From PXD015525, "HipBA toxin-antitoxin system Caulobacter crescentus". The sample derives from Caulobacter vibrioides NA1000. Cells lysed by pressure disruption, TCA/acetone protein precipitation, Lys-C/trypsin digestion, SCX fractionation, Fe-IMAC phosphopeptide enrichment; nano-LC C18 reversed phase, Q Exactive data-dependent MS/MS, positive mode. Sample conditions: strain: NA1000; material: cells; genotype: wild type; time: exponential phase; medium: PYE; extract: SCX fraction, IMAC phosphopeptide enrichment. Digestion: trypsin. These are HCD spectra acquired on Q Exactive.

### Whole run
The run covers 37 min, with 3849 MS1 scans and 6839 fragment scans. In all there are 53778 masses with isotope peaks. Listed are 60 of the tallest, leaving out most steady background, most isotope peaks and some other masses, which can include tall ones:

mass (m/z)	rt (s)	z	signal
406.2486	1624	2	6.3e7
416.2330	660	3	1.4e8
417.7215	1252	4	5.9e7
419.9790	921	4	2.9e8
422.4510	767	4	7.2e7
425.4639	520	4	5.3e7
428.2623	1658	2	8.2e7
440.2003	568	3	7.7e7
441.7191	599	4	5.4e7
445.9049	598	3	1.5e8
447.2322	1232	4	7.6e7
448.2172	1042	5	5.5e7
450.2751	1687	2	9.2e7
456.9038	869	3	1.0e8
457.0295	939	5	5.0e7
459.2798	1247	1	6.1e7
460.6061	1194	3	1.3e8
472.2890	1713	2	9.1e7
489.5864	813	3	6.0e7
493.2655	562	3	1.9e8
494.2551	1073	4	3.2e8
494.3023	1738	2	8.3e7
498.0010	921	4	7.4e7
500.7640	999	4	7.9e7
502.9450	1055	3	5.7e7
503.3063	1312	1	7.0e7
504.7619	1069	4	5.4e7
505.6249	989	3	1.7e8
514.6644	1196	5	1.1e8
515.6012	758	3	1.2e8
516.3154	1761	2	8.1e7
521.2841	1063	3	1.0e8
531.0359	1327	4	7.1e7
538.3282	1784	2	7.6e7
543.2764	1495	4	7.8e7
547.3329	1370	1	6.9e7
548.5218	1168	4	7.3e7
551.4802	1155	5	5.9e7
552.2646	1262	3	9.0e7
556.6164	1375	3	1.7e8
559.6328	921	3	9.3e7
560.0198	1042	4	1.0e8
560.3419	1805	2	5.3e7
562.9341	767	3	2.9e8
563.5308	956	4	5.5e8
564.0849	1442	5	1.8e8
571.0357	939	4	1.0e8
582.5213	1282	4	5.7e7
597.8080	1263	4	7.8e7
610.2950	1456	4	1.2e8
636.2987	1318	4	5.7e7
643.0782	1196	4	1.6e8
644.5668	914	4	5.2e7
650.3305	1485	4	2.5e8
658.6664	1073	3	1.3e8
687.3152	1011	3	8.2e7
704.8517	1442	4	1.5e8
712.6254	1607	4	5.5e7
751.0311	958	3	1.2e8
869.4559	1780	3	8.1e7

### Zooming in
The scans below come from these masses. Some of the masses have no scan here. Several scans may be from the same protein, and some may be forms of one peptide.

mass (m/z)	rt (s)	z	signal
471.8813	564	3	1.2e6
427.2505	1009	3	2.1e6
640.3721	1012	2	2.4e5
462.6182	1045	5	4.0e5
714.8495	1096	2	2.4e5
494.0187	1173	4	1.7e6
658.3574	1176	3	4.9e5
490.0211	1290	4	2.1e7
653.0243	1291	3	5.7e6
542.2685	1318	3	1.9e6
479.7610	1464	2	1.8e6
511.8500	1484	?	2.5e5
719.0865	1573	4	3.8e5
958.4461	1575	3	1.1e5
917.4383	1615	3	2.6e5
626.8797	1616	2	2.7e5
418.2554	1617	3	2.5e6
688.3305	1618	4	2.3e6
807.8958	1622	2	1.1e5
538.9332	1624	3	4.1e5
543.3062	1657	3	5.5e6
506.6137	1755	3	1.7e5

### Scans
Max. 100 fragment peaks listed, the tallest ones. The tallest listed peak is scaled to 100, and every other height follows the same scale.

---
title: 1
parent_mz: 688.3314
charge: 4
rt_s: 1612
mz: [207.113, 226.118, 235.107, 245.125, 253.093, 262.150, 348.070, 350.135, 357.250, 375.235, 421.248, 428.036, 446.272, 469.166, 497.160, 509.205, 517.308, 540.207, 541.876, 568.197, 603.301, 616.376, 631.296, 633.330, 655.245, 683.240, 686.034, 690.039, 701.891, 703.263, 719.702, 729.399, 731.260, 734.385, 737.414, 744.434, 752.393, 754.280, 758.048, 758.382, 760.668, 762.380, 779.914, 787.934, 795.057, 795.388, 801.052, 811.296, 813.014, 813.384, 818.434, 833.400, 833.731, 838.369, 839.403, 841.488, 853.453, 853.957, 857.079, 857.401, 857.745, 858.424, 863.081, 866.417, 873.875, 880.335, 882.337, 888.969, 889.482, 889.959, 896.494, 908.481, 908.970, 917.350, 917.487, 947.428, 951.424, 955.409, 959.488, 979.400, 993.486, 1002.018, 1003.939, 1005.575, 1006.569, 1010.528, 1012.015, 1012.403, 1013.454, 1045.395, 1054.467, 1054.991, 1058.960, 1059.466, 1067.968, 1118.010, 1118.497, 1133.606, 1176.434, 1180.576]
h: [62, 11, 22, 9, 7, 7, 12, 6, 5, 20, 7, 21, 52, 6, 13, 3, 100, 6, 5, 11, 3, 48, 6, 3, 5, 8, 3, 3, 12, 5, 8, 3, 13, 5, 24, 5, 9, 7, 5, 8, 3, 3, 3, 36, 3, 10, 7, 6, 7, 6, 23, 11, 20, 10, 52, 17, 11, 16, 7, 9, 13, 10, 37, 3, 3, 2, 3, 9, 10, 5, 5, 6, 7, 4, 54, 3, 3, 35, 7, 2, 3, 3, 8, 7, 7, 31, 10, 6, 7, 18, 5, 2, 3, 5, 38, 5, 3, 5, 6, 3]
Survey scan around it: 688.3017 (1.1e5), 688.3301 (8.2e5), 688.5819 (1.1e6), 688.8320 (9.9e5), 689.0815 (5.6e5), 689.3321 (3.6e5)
Assignments: {"207.113": "a2", "226.118": "int. PQ", "235.107": "b2", "245.125": "y2-NH3", "253.093": "int. DH", "262.150": "y2", "350.135": "b3", "375.235": "y3", "421.248": "y8 2+", "446.272": "y4", "497.160": "int. DEDH", "517.308": "y5", "616.376": "y6", "701.891": "y12 2+", "703.263": "a6", "719.702": "y19 3+", "731.260": "b6", "737.414": "y13 2+", "744.434": "y7", "758.048": "y20 3+", "758.382": "y20 3+ 13C", "787.934": "y14 2+", "801.052": "y21 3+", "839.403": "y22 3+", "841.488": "y8", "853.453": "y15 2+", "853.957": "y15 2+ 13C", "863.081": "y23 3+", "888.969": "y16 2+", "908.481": "y17-H2O 2+", "908.970": "y17-NH3 2+", "917.350": "b7", "917.487": "y17 2+", "955.409": "b16 2+", "1002.018": "y18-NH3 2+", "1003.939": "b17 2+", "1010.528": "y18 2+", "1045.395": "b9", "1058.960": "b18-H2O 2+", "1059.466": "b18-NH3 2+", "1067.968": "b18 2+", "1133.606": "y10", "1176.434": "b10"}
Peptide matches:
  YADEDHWGAMTALRYEPQVAALSR	almost certain
Source protein: TonB-dependent receptor (CCNA_01859, A0A0H3C8C8)

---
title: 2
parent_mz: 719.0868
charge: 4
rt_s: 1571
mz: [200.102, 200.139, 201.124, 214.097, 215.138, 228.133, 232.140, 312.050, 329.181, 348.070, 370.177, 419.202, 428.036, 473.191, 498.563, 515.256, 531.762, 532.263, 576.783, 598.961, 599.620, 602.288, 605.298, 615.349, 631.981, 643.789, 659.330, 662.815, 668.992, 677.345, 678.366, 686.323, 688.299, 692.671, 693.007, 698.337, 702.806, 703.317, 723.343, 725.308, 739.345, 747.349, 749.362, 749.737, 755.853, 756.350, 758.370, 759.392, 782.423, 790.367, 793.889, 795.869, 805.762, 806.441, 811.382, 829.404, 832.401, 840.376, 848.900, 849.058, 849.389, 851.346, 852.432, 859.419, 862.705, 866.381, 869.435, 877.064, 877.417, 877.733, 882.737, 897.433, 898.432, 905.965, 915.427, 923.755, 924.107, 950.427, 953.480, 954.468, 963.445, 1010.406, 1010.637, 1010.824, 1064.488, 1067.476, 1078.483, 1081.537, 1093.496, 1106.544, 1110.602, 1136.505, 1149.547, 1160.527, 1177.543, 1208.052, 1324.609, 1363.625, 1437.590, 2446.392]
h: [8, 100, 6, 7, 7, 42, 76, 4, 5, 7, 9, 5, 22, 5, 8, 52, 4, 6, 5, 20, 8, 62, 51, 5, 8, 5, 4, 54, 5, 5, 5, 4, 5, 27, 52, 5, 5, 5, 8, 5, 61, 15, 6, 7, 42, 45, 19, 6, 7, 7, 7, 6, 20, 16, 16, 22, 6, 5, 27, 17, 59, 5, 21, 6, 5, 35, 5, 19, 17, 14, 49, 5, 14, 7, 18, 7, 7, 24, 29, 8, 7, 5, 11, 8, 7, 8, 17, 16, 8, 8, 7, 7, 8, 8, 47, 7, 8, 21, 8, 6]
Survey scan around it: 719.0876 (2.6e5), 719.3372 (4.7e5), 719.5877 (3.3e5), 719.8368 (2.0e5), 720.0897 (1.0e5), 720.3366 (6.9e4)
Assignments: {"200.102": "int. AQ", "200.139": "a2", "215.138": "int. LT", "228.133": "b2", "232.140": "y2", "329.181": "b3", "370.177": "y7 2+", "515.256": "b5", "532.263": "y10-H2O 2+", "576.783": "y11 2+", "602.288": "y6", "605.298": "y12 2+", "662.815": "y13 2+", "739.345": "y7", "747.349": "y14-NH3 2+", "755.853": "y14 2+", "756.350": "y14 2+ 13C", "840.376": "y15-NH3 2+", "848.900": "y15 2+", "849.058": "y22 3+", "852.432": "y8", "882.737": "y23 3+", "898.432": "y16 2+", "915.427": "b8", "953.480": "y9", "1078.483": "b9", "1081.537": "y10", "1136.505": "b19 2+", "1149.547": "a10", "1160.527": "b10-NH3", "1177.543": "b10", "1324.609": "y13", "1363.625": "b11"}
Peptide matches:
  NLTDADREYVWWDGAQTLHSPADGR	almost certain
Source protein: TonB-dependent receptor (CCNA_01859, A0A0H3C8C8)

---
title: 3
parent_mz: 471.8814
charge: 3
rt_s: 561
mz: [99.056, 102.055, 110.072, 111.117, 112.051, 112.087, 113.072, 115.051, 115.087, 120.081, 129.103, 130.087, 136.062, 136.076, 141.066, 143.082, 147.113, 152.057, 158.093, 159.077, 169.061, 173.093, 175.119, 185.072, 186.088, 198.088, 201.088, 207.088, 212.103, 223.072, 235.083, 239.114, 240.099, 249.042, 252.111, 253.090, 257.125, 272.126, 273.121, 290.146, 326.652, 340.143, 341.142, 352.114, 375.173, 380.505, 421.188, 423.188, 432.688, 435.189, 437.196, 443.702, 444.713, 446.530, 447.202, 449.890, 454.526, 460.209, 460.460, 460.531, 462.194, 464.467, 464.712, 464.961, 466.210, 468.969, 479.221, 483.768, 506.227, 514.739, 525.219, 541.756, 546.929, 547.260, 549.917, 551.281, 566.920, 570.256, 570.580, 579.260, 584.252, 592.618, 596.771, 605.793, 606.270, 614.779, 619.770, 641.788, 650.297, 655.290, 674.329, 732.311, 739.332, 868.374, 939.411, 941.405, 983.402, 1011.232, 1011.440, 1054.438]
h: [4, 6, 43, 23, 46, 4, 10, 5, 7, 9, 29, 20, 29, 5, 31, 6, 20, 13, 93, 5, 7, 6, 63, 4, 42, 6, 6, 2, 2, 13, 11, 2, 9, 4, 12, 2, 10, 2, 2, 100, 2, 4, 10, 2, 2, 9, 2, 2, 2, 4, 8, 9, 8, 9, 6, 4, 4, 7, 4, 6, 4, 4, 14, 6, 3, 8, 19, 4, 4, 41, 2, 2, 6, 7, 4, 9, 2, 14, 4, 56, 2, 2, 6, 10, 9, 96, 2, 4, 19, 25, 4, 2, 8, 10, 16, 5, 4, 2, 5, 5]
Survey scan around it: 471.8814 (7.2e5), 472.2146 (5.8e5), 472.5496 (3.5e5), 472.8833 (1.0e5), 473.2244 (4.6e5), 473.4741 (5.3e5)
Assignments: {"102.055": "imm(E)", "110.072": "imm(H)", "112.087": "imm(R-NH3)", "115.087": "int. AA-CO", "143.082": "int. AA", "158.093": "a2", "169.061": "b2-NH3", "173.093": "int. AE-CO", "175.119": "y1", "186.088": "b2", "201.088": "int. AE", "239.114": "b3-H2O", "240.099": "b3-NH3", "257.125": "b3", "272.126": "int. AAE", "273.121": "y2-NH3", "290.146": "y2", "340.143": "int. AHM", "375.173": "y6 2+", "435.189": "y7-NH3 2+", "443.702": "y7 2+", "462.194": "y4", "466.210": "precursor-NH3 3+", "479.221": "y8 2+", "506.227": "y9-NH3 2+", "514.739": "y9 2+", "570.256": "y10-H2O 2+", "579.260": "y10 2+", "606.270": "y11-NH3 2+", "614.779": "y11 2+", "641.788": "y12-NH3 2+", "650.297": "y12 2+", "732.311": "y6-NH3", "1011.440": "y9-NH3"}
Peptide matches:
  NAAEAAHMRGDDR	almost certain
Source protein: histidine kinase (CCNA_01814, A0A0H3C7H1)

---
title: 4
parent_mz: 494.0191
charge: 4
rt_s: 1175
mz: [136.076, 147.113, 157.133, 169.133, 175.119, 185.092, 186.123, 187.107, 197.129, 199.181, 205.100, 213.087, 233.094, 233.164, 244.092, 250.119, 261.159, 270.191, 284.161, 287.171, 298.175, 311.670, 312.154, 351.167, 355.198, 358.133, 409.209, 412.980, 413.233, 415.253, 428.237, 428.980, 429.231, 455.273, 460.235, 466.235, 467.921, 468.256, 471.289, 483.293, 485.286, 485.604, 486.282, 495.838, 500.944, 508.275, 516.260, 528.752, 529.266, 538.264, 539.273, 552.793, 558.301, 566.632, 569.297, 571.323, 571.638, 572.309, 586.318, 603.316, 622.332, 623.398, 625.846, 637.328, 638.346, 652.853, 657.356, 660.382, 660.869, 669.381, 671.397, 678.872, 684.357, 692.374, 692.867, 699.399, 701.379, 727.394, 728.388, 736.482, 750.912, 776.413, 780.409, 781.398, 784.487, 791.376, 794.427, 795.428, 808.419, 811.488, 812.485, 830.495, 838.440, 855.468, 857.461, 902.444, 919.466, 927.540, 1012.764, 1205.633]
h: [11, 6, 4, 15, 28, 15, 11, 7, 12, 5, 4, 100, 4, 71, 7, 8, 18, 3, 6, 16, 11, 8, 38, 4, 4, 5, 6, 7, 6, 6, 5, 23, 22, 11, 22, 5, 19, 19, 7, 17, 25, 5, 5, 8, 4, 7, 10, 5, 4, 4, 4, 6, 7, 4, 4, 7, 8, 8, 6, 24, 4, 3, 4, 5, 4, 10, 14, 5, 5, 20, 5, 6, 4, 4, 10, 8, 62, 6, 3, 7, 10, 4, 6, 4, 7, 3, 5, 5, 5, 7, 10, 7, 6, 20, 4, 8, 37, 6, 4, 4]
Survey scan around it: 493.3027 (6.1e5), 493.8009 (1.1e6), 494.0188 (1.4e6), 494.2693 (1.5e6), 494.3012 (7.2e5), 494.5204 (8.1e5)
Assignments: {"147.113": "y1", "186.123": "y2-H2O", "187.107": "y2-NH3", "233.164": "a2", "261.159": "b2", "287.171": "int. TGK", "298.175": "int. PVT", "311.670": "y5 2+", "312.154": "int. PDV", "355.198": "int. PVTG", "409.209": "int. PDVP", "428.980": "y16 4+", "429.231": "y16 4+ 13C", "460.235": "y8 2+", "467.921": "y13 3+", "468.256": "y13 3+ 13C", "483.293": "int. PVTGK", "500.944": "y14 3+", "508.275": "int. PDVPV", "552.793": "y10 2+", "571.638": "y16 3+", "572.309": "b5", "603.316": "y11 2+", "622.332": "y5", "652.853": "y12 2+", "692.374": "y13-H2O 2+", "692.867": "y13-NH3 2+", "701.379": "y13 2+", "750.912": "y14 2+", "808.419": "y15 2+", "902.444": "y8-NH3", "919.466": "y8", "1205.633": "y11"}
Peptide matches:
  IFPDVPVTGKPAEVRM(diox)GK	highly likely
Source protein: Large ribosomal subunit protein uL16 (rplP, B8H4E1)

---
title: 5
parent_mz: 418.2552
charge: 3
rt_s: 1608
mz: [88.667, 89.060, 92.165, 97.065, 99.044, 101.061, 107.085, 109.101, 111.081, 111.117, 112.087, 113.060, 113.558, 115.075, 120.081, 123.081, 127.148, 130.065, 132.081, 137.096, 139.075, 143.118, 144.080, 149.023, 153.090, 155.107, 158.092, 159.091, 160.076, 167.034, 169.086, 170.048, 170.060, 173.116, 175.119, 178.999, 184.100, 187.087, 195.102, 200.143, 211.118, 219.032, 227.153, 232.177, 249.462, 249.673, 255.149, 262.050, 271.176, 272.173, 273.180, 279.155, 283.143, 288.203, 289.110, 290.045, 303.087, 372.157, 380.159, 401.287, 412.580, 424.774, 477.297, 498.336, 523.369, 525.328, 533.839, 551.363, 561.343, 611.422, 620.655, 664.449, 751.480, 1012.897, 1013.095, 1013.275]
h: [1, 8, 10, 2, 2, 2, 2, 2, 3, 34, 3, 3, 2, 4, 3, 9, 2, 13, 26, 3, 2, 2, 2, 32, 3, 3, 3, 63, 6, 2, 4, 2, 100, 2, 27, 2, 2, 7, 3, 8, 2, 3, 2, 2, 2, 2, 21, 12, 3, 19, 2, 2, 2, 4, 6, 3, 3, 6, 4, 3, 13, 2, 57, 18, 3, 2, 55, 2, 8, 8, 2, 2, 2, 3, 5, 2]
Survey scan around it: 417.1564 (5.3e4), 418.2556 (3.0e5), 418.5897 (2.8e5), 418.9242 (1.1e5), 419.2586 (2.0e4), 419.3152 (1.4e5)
Assignments: {"112.087": "imm(R-NH3)", "158.092": "y1-NH3", "159.091": "imm(W)", "175.119": "y1", "249.673": "y4 2+", "271.176": "y2-NH3", "272.173": "a2", "288.203": "y2", "401.287": "y3", "412.580": "precursor-NH3 3+", "477.297": "y8 2+", "498.336": "y4", "525.328": "y9-NH3 2+", "533.839": "y9 2+", "611.422": "y5"}
Peptide matches:
  WLDARLPIIR	almost certain
Source protein: Cytochrome b (CCNA_00506, A0A0H3C607)

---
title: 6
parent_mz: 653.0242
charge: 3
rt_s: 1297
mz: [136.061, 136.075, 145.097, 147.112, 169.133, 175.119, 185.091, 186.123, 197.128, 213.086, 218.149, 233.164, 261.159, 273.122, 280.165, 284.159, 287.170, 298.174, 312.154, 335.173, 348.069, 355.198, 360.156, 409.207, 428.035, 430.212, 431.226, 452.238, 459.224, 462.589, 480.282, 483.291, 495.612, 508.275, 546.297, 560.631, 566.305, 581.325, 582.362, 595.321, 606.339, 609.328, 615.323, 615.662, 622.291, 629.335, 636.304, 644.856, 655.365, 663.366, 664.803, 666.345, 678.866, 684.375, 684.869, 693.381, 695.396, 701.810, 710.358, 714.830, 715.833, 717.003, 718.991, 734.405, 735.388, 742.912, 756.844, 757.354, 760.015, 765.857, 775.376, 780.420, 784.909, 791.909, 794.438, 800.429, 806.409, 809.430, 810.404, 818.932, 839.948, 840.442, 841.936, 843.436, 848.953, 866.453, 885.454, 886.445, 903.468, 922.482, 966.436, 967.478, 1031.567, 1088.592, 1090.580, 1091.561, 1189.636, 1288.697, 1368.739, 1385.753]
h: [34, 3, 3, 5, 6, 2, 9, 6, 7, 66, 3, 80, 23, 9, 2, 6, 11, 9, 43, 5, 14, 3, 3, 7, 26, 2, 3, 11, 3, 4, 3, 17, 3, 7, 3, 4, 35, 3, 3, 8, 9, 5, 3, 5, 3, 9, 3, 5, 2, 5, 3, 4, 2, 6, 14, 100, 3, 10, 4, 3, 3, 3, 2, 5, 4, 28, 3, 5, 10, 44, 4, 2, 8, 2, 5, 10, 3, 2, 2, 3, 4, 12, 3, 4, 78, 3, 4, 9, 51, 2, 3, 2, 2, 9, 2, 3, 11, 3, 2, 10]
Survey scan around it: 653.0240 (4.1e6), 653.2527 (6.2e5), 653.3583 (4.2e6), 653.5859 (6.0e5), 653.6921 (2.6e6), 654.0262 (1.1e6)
Relative to scan 4, the neutral mass is about 16.00 Da lighter. Recurring here: scan 4's b2 and y1. Shifted by that mass, divided by the ion's charge: scan 4's y5 to 606.339, y8 to 903.468, y8 2+ to 452.238, y11 to 1189.636, y11 2+ to 595.321.
Assignments: {"147.112": "y1", "169.133": "int. VP-CO", "185.091": "int. PD-CO", "186.123": "y2-H2O", "197.128": "int. VP", "213.086": "int. PD", "233.164": "a2", "261.159": "b2", "280.165": "int. PVT-H2O", "287.170": "y3-CH4SO", "298.174": "int. PVT", "312.154": "int. PDV", "355.198": "int. PVTG", "360.156": "int. FPD", "409.207": "int. PDVP", "452.238": "y8 2+", "459.224": "int. FPDV", "483.291": "int. PVTGK", "508.275": "int. PDVPV", "566.305": "y16 3+", "595.321": "y11 2+", "606.339": "y5", "644.856": "y12 2+", "684.375": "y13-H2O 2+", "684.869": "y13-NH3 2+", "693.381": "y13 2+", "734.405": "y14-NH3 2+", "735.388": "y6", "742.912": "y14 2+", "791.909": "y15-NH3 2+", "800.429": "y15 2+", "806.409": "y7", "839.948": "y16-H2O 2+", "840.442": "y16-NH3 2+", "848.953": "y16 2+", "885.454": "y8-H2O", "886.445": "y8-NH3", "903.468": "y8", "922.482": "y17 2+", "1031.567": "y9", "1088.592": "y10", "1189.636": "y11", "1288.697": "y12", "1368.739": "y13-NH3", "1385.753": "y13"}
Peptide matches:
  IFPDVPVTGKPAEVRM(ox)GK	almost certain
Source protein: Large ribosomal subunit protein uL16 (rplP, B8H4E1)

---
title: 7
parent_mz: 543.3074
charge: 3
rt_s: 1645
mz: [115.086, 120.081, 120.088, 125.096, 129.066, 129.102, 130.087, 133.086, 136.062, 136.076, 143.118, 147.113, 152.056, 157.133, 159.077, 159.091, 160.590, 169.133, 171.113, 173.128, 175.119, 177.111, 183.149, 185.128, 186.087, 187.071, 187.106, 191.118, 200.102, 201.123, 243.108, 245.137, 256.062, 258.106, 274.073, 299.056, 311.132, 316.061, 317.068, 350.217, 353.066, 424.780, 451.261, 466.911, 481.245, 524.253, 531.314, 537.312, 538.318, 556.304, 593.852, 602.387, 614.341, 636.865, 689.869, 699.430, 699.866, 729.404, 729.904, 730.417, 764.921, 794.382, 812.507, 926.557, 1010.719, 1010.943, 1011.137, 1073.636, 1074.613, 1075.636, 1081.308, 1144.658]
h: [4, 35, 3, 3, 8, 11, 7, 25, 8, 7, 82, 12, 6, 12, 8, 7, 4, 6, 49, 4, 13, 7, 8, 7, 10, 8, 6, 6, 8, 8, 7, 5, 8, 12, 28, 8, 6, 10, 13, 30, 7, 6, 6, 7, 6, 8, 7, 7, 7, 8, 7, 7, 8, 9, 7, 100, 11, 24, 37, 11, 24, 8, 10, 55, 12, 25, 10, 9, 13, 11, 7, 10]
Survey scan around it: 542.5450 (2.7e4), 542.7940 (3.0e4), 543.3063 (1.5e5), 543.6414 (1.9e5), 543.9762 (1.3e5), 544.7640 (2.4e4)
Assignments: {"120.081": "imm(F)", "129.066": "int. AG", "129.102": "y1-H2O", "130.087": "y1-NH3", "143.118": "a2", "147.113": "y1", "159.091": "imm(W)", "171.113": "b2", "186.087": "int. GQ", "200.102": "int. GAA", "243.108": "int. GQG", "350.217": "y5 2+", "537.312": "y9 2+", "636.865": "y12 2+", "699.430": "y5", "729.404": "y14 2+", "729.904": "y14 2+ 13C", "764.921": "y15 2+", "812.507": "y6", "926.557": "y8", "1073.636": "y9", "1144.658": "y10"}
Peptide matches:
  VAGQGAAFGGLPWLRK	almost certain
Source protein: Tas protein (CCNA_03777, A0A0H3CEA3)

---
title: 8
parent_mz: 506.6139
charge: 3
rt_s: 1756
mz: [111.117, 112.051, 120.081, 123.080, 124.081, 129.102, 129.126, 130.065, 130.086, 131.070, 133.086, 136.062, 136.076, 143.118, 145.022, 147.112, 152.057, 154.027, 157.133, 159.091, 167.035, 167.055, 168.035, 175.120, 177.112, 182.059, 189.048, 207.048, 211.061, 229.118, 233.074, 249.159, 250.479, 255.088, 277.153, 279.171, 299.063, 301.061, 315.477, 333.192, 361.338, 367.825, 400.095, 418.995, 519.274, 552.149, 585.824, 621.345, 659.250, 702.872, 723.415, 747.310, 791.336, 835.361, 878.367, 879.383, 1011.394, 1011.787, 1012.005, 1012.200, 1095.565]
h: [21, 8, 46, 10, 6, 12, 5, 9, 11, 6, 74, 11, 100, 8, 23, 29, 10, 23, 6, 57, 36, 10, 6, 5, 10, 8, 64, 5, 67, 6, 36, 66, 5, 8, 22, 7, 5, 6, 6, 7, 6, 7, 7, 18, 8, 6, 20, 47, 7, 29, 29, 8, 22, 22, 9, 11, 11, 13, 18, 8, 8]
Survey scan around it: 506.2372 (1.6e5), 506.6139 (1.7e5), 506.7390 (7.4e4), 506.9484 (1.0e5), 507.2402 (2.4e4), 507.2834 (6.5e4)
Assignments: {"129.102": "y1-H2O", "130.086": "y1-NH3", "136.076": "imm(Y)", "147.112": "y1", "159.091": "imm(W)", "249.159": "a2", "277.153": "b2", "333.192": "y2", "519.274": "y3", "585.824": "y9 2+", "621.345": "y10 2+", "702.872": "y11 2+"}
Peptide matches:
  LYALGIRPDWWK	almost certain
Source protein: 5-dehydro-2-deoxygluconokinase IolC (iolC, A0A0H3C6B4)

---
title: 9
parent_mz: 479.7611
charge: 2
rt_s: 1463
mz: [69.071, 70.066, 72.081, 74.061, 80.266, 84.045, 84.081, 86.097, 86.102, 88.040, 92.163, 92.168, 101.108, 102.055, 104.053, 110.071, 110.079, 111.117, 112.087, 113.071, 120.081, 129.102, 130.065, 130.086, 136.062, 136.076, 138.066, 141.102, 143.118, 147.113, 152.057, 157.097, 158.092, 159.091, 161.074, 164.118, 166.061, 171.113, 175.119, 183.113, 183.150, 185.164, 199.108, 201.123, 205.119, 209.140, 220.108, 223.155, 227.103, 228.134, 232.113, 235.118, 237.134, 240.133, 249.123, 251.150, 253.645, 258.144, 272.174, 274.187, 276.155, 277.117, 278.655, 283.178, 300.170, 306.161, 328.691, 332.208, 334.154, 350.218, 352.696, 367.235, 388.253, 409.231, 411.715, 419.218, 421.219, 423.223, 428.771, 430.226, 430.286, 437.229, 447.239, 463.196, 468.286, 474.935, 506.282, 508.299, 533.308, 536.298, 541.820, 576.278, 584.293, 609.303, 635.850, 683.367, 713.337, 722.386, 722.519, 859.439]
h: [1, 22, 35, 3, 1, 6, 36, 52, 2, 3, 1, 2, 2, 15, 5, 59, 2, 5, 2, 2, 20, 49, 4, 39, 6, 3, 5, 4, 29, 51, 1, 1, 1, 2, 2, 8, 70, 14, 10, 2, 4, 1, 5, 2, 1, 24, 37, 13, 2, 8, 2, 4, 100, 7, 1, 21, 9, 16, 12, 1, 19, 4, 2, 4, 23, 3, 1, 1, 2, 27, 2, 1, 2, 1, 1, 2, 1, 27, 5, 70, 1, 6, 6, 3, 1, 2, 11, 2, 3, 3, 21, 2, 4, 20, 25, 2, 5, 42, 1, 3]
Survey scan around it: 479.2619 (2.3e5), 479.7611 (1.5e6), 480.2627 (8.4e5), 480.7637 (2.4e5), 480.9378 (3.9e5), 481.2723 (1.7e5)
Assignments: {"72.081": "imm(V)", "84.045": "imm(E-H2O)", "84.081": "imm(K-NH3)", "86.097": "imm(L/I)", "101.108": "imm(K)", "102.055": "imm(E)", "110.071": "imm(H)", "120.081": "imm(F)", "129.102": "y1-H2O", "130.086": "y1-NH3", "147.113": "y1", "159.091": "imm(W)", "209.140": "a2", "223.155": "int. HL-CO", "237.134": "b2", "249.123": "int. FE-CO", "251.150": "int. HL", "258.144": "y2-H2O", "272.174": "int. LW-CO", "276.155": "y2", "277.117": "int. FE", "300.170": "int. LW", "306.161": "int. WF-CO", "332.208": "b3-H2O", "334.154": "int. WF", "350.218": "b3", "421.219": "y6-H2O 2+", "423.223": "y3", "430.226": "y6 2+", "437.229": "int. HLW", "447.239": "int. LWF", "463.196": "int. WFE", "508.299": "a4", "536.298": "b4", "576.278": "int. LWFE", "584.293": "int. HLWF", "609.303": "y4", "683.367": "b5", "722.386": "y5", "859.439": "y6"}
Peptide matches:
  VHLWFEK	almost certain
Source protein: Nucleotidyltransferase family protein (CCNA_03330, A0A0H3CBB4)

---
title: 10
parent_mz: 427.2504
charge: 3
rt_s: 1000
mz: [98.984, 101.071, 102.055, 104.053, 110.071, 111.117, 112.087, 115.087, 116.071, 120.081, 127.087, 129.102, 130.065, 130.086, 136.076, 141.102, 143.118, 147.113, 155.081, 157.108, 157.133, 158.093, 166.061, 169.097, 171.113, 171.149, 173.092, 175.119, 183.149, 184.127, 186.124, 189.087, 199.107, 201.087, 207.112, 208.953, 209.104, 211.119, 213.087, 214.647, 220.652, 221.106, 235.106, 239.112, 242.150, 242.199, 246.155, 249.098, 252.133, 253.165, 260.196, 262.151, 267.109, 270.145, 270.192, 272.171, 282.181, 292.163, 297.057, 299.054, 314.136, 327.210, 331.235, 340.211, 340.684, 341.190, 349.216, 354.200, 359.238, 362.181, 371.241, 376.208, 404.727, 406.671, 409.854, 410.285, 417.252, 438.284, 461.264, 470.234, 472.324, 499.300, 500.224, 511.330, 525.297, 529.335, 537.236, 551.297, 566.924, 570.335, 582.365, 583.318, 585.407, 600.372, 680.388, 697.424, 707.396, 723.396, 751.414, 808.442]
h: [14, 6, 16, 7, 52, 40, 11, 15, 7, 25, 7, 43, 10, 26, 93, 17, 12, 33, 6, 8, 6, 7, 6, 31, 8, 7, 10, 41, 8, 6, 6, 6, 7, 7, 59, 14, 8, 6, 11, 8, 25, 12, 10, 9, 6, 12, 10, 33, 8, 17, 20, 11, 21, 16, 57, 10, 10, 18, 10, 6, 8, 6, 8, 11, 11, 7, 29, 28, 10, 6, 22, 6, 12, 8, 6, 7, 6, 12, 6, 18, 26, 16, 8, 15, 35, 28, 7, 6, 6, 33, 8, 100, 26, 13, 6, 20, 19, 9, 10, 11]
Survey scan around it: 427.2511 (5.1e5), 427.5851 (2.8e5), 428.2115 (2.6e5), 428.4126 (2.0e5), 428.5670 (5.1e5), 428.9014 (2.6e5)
Assignments: {"112.087": "imm(R-NH3)", "127.087": "b2-NH3 2+", "129.102": "y1-H2O", "130.086": "y1-NH3", "147.113": "y1", "186.124": "b3 2+", "214.647": "y4 2+", "242.199": "a2", "252.133": "int. PAT-H2O", "253.165": "b2-NH3", "260.196": "y2", "270.145": "int. PAT", "270.192": "b2", "282.181": "int. PAL", "292.163": "b5 2+", "314.136": "int. TPD", "331.235": "y3", "340.211": "y7-H2O 2+", "349.216": "y7 2+", "371.241": "b3", "376.208": "b7 2+", "470.234": "int. RTPD", "511.330": "y5-H2O", "529.335": "y5", "582.365": "y6-H2O", "583.318": "b5", "600.372": "y6", "680.388": "y7-NH3", "697.424": "y7", "751.414": "b7"}
Peptide matches:
  IRTPDPATPALK	almost certain
Source protein: TonB-dependent receptor (CCNA_01859, A0A0H3C8C8)

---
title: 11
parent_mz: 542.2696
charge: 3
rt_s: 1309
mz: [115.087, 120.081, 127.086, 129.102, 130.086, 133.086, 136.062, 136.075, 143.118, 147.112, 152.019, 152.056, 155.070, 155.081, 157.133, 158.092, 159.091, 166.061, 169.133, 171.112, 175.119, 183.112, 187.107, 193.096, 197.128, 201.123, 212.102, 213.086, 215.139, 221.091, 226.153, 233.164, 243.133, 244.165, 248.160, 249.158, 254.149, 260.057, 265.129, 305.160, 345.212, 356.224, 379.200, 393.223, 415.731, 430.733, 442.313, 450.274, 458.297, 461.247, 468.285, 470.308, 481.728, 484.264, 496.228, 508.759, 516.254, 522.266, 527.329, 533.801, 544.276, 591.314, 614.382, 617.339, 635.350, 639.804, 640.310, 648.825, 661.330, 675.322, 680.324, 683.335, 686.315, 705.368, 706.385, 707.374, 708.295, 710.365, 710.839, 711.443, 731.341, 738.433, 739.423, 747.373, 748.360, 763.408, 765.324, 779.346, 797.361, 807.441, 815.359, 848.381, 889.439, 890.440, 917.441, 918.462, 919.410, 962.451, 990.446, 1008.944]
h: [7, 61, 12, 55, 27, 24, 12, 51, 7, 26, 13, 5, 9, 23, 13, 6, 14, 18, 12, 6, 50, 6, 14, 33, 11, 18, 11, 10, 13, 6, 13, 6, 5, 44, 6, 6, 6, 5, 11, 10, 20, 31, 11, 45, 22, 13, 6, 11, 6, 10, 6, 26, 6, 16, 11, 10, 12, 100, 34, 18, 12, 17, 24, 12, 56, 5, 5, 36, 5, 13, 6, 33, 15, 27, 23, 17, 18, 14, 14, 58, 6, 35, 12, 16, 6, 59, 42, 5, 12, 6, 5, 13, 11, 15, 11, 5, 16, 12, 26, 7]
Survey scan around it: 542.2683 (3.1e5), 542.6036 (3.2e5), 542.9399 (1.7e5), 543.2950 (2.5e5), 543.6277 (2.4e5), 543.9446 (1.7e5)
Assignments: {"120.081": "imm(F)", "136.075": "imm(Y)", "158.092": "y1-NH3", "175.119": "y1", "212.102": "int. GPG", "305.160": "y2-NH3", "393.223": "y3", "430.733": "y8 2+", "522.266": "y4", "617.339": "y5-H2O", "635.350": "y5", "706.385": "y6", "747.373": "y13 2+", "763.408": "y7", "765.324": "b6", "919.410": "b8", "962.451": "a9", "990.446": "b9"}
Peptide matches:
  MQRYEGPGAIEAFR	about even
  MQRYEGPGALEAFR	about even
Leucine and isoleucine cannot be told apart here.
Source protein: Tas protein (CCNA_03777, A0A0H3CEA3)

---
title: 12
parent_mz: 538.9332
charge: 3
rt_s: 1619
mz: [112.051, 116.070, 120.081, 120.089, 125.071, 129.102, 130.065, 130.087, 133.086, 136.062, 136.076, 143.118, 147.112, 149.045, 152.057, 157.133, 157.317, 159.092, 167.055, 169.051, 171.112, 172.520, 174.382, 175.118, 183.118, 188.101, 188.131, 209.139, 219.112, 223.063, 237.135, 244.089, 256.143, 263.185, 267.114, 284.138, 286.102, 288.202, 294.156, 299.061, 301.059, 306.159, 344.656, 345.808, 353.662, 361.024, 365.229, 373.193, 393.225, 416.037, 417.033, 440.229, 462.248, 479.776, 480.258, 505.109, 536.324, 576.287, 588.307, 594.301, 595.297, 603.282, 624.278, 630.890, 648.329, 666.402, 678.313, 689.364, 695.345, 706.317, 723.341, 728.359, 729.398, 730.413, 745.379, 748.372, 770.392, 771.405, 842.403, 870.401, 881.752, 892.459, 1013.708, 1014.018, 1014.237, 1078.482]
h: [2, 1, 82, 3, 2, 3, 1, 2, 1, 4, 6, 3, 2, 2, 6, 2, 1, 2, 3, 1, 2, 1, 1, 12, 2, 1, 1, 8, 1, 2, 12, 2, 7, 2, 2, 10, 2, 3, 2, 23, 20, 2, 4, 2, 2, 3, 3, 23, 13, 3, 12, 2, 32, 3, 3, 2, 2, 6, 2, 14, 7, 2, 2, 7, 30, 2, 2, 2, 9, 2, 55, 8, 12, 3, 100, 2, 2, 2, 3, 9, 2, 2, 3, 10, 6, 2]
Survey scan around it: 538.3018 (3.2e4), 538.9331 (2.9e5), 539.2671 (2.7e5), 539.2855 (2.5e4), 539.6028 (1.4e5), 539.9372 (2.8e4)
Assignments: {"120.081": "imm(F)", "159.092": "imm(W)", "175.118": "y1", "209.139": "a2", "237.135": "b2", "256.143": "int. PW-CO", "284.138": "int. PW", "294.156": "b3", "306.159": "y2", "353.662": "b7-NH3 2+", "365.229": "a4", "373.193": "y6 2+", "393.225": "b4", "440.229": "int. PWGV", "462.248": "y4", "480.258": "b5", "576.287": "b6-H2O", "594.301": "b6", "603.282": "y10-NH3 2+", "648.329": "y5", "695.345": "a7", "706.317": "b7-NH3", "723.341": "b7", "728.359": "y6-NH3", "745.379": "y6", "870.401": "b8", "892.459": "y7"}
Peptide matches:
  HVGVSNEFPWGVMR	almost certain
Source protein: Tas protein (CCNA_03777, A0A0H3CEA3)

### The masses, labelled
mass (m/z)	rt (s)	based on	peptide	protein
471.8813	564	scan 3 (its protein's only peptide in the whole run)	NAAEAAHMRGDDR	histidine kinase (A0A0H3C7H1) (rests on one peptide)
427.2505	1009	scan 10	IRTPDPATPALK	TonB-dependent receptor (A0A0H3C8C8)
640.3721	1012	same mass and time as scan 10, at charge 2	IRTPDPATPALK	TonB-dependent receptor (A0A0H3C8C8)
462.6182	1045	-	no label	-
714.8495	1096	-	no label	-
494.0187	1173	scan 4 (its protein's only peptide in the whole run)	IFPDVPVTGKPAEVRM(diox)GK	rplP (rests on one peptide)
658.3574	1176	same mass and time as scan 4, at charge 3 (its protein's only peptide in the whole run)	IFPDVPVTGKPAEVRM(diox)GK	rplP (rests on one peptide)
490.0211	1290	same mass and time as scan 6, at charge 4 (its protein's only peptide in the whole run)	IFPDVPVTGKPAEVRM(ox)GK	rplP (rests on one peptide)
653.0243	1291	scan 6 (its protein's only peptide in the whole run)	IFPDVPVTGKPAEVRM(ox)GK	rplP (rests on one peptide)
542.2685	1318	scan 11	MQRYEGPGAIEAFR (I or L uncertain)	Tas protein (A0A0H3CEA3)
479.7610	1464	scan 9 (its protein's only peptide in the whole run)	VHLWFEK	Nucleotidyltransferase family protein (A0A0H3CBB4) (rests on one peptide)
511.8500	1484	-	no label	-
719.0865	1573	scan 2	NLTDADREYVWWDGAQTLHSPADGR	TonB-dependent receptor (A0A0H3C8C8)
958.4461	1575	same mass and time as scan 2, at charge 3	NLTDADREYVWWDGAQTLHSPADGR	TonB-dependent receptor (A0A0H3C8C8)
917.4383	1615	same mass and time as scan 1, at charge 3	YADEDHWGAMTALRYEPQVAALSR	TonB-dependent receptor (A0A0H3C8C8)
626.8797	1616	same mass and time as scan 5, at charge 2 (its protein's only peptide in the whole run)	WLDARLPIIR	Cytochrome b (A0A0H3C607) (rests on one peptide)
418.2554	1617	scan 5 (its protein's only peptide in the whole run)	WLDARLPIIR	Cytochrome b (A0A0H3C607) (rests on one peptide)
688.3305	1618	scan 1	YADEDHWGAMTALRYEPQVAALSR	TonB-dependent receptor (A0A0H3C8C8)
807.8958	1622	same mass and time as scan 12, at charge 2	HVGVSNEFPWGVMR	Tas protein (A0A0H3CEA3)
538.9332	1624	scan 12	HVGVSNEFPWGVMR	Tas protein (A0A0H3CEA3)
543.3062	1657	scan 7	VAGQGAAFGGLPWLRK	Tas protein (A0A0H3CEA3)
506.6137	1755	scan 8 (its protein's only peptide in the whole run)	LYALGIRPDWWK	iolC (rests on one peptide)

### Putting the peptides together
- Scans 1, 2 and 10: 3 peptides of TonB-dependent receptor (CCNA_01859, A0A0H3C8C8). These scans cover residues 325-348, 559-570 and 643-667 of its 677 residues.
- Scans 7, 11 and 12: 3 peptides of Tas protein (CCNA_03777, A0A0H3CEA3). These scans cover residues 88-103, 179-192 and 266-279 of its 350 residues.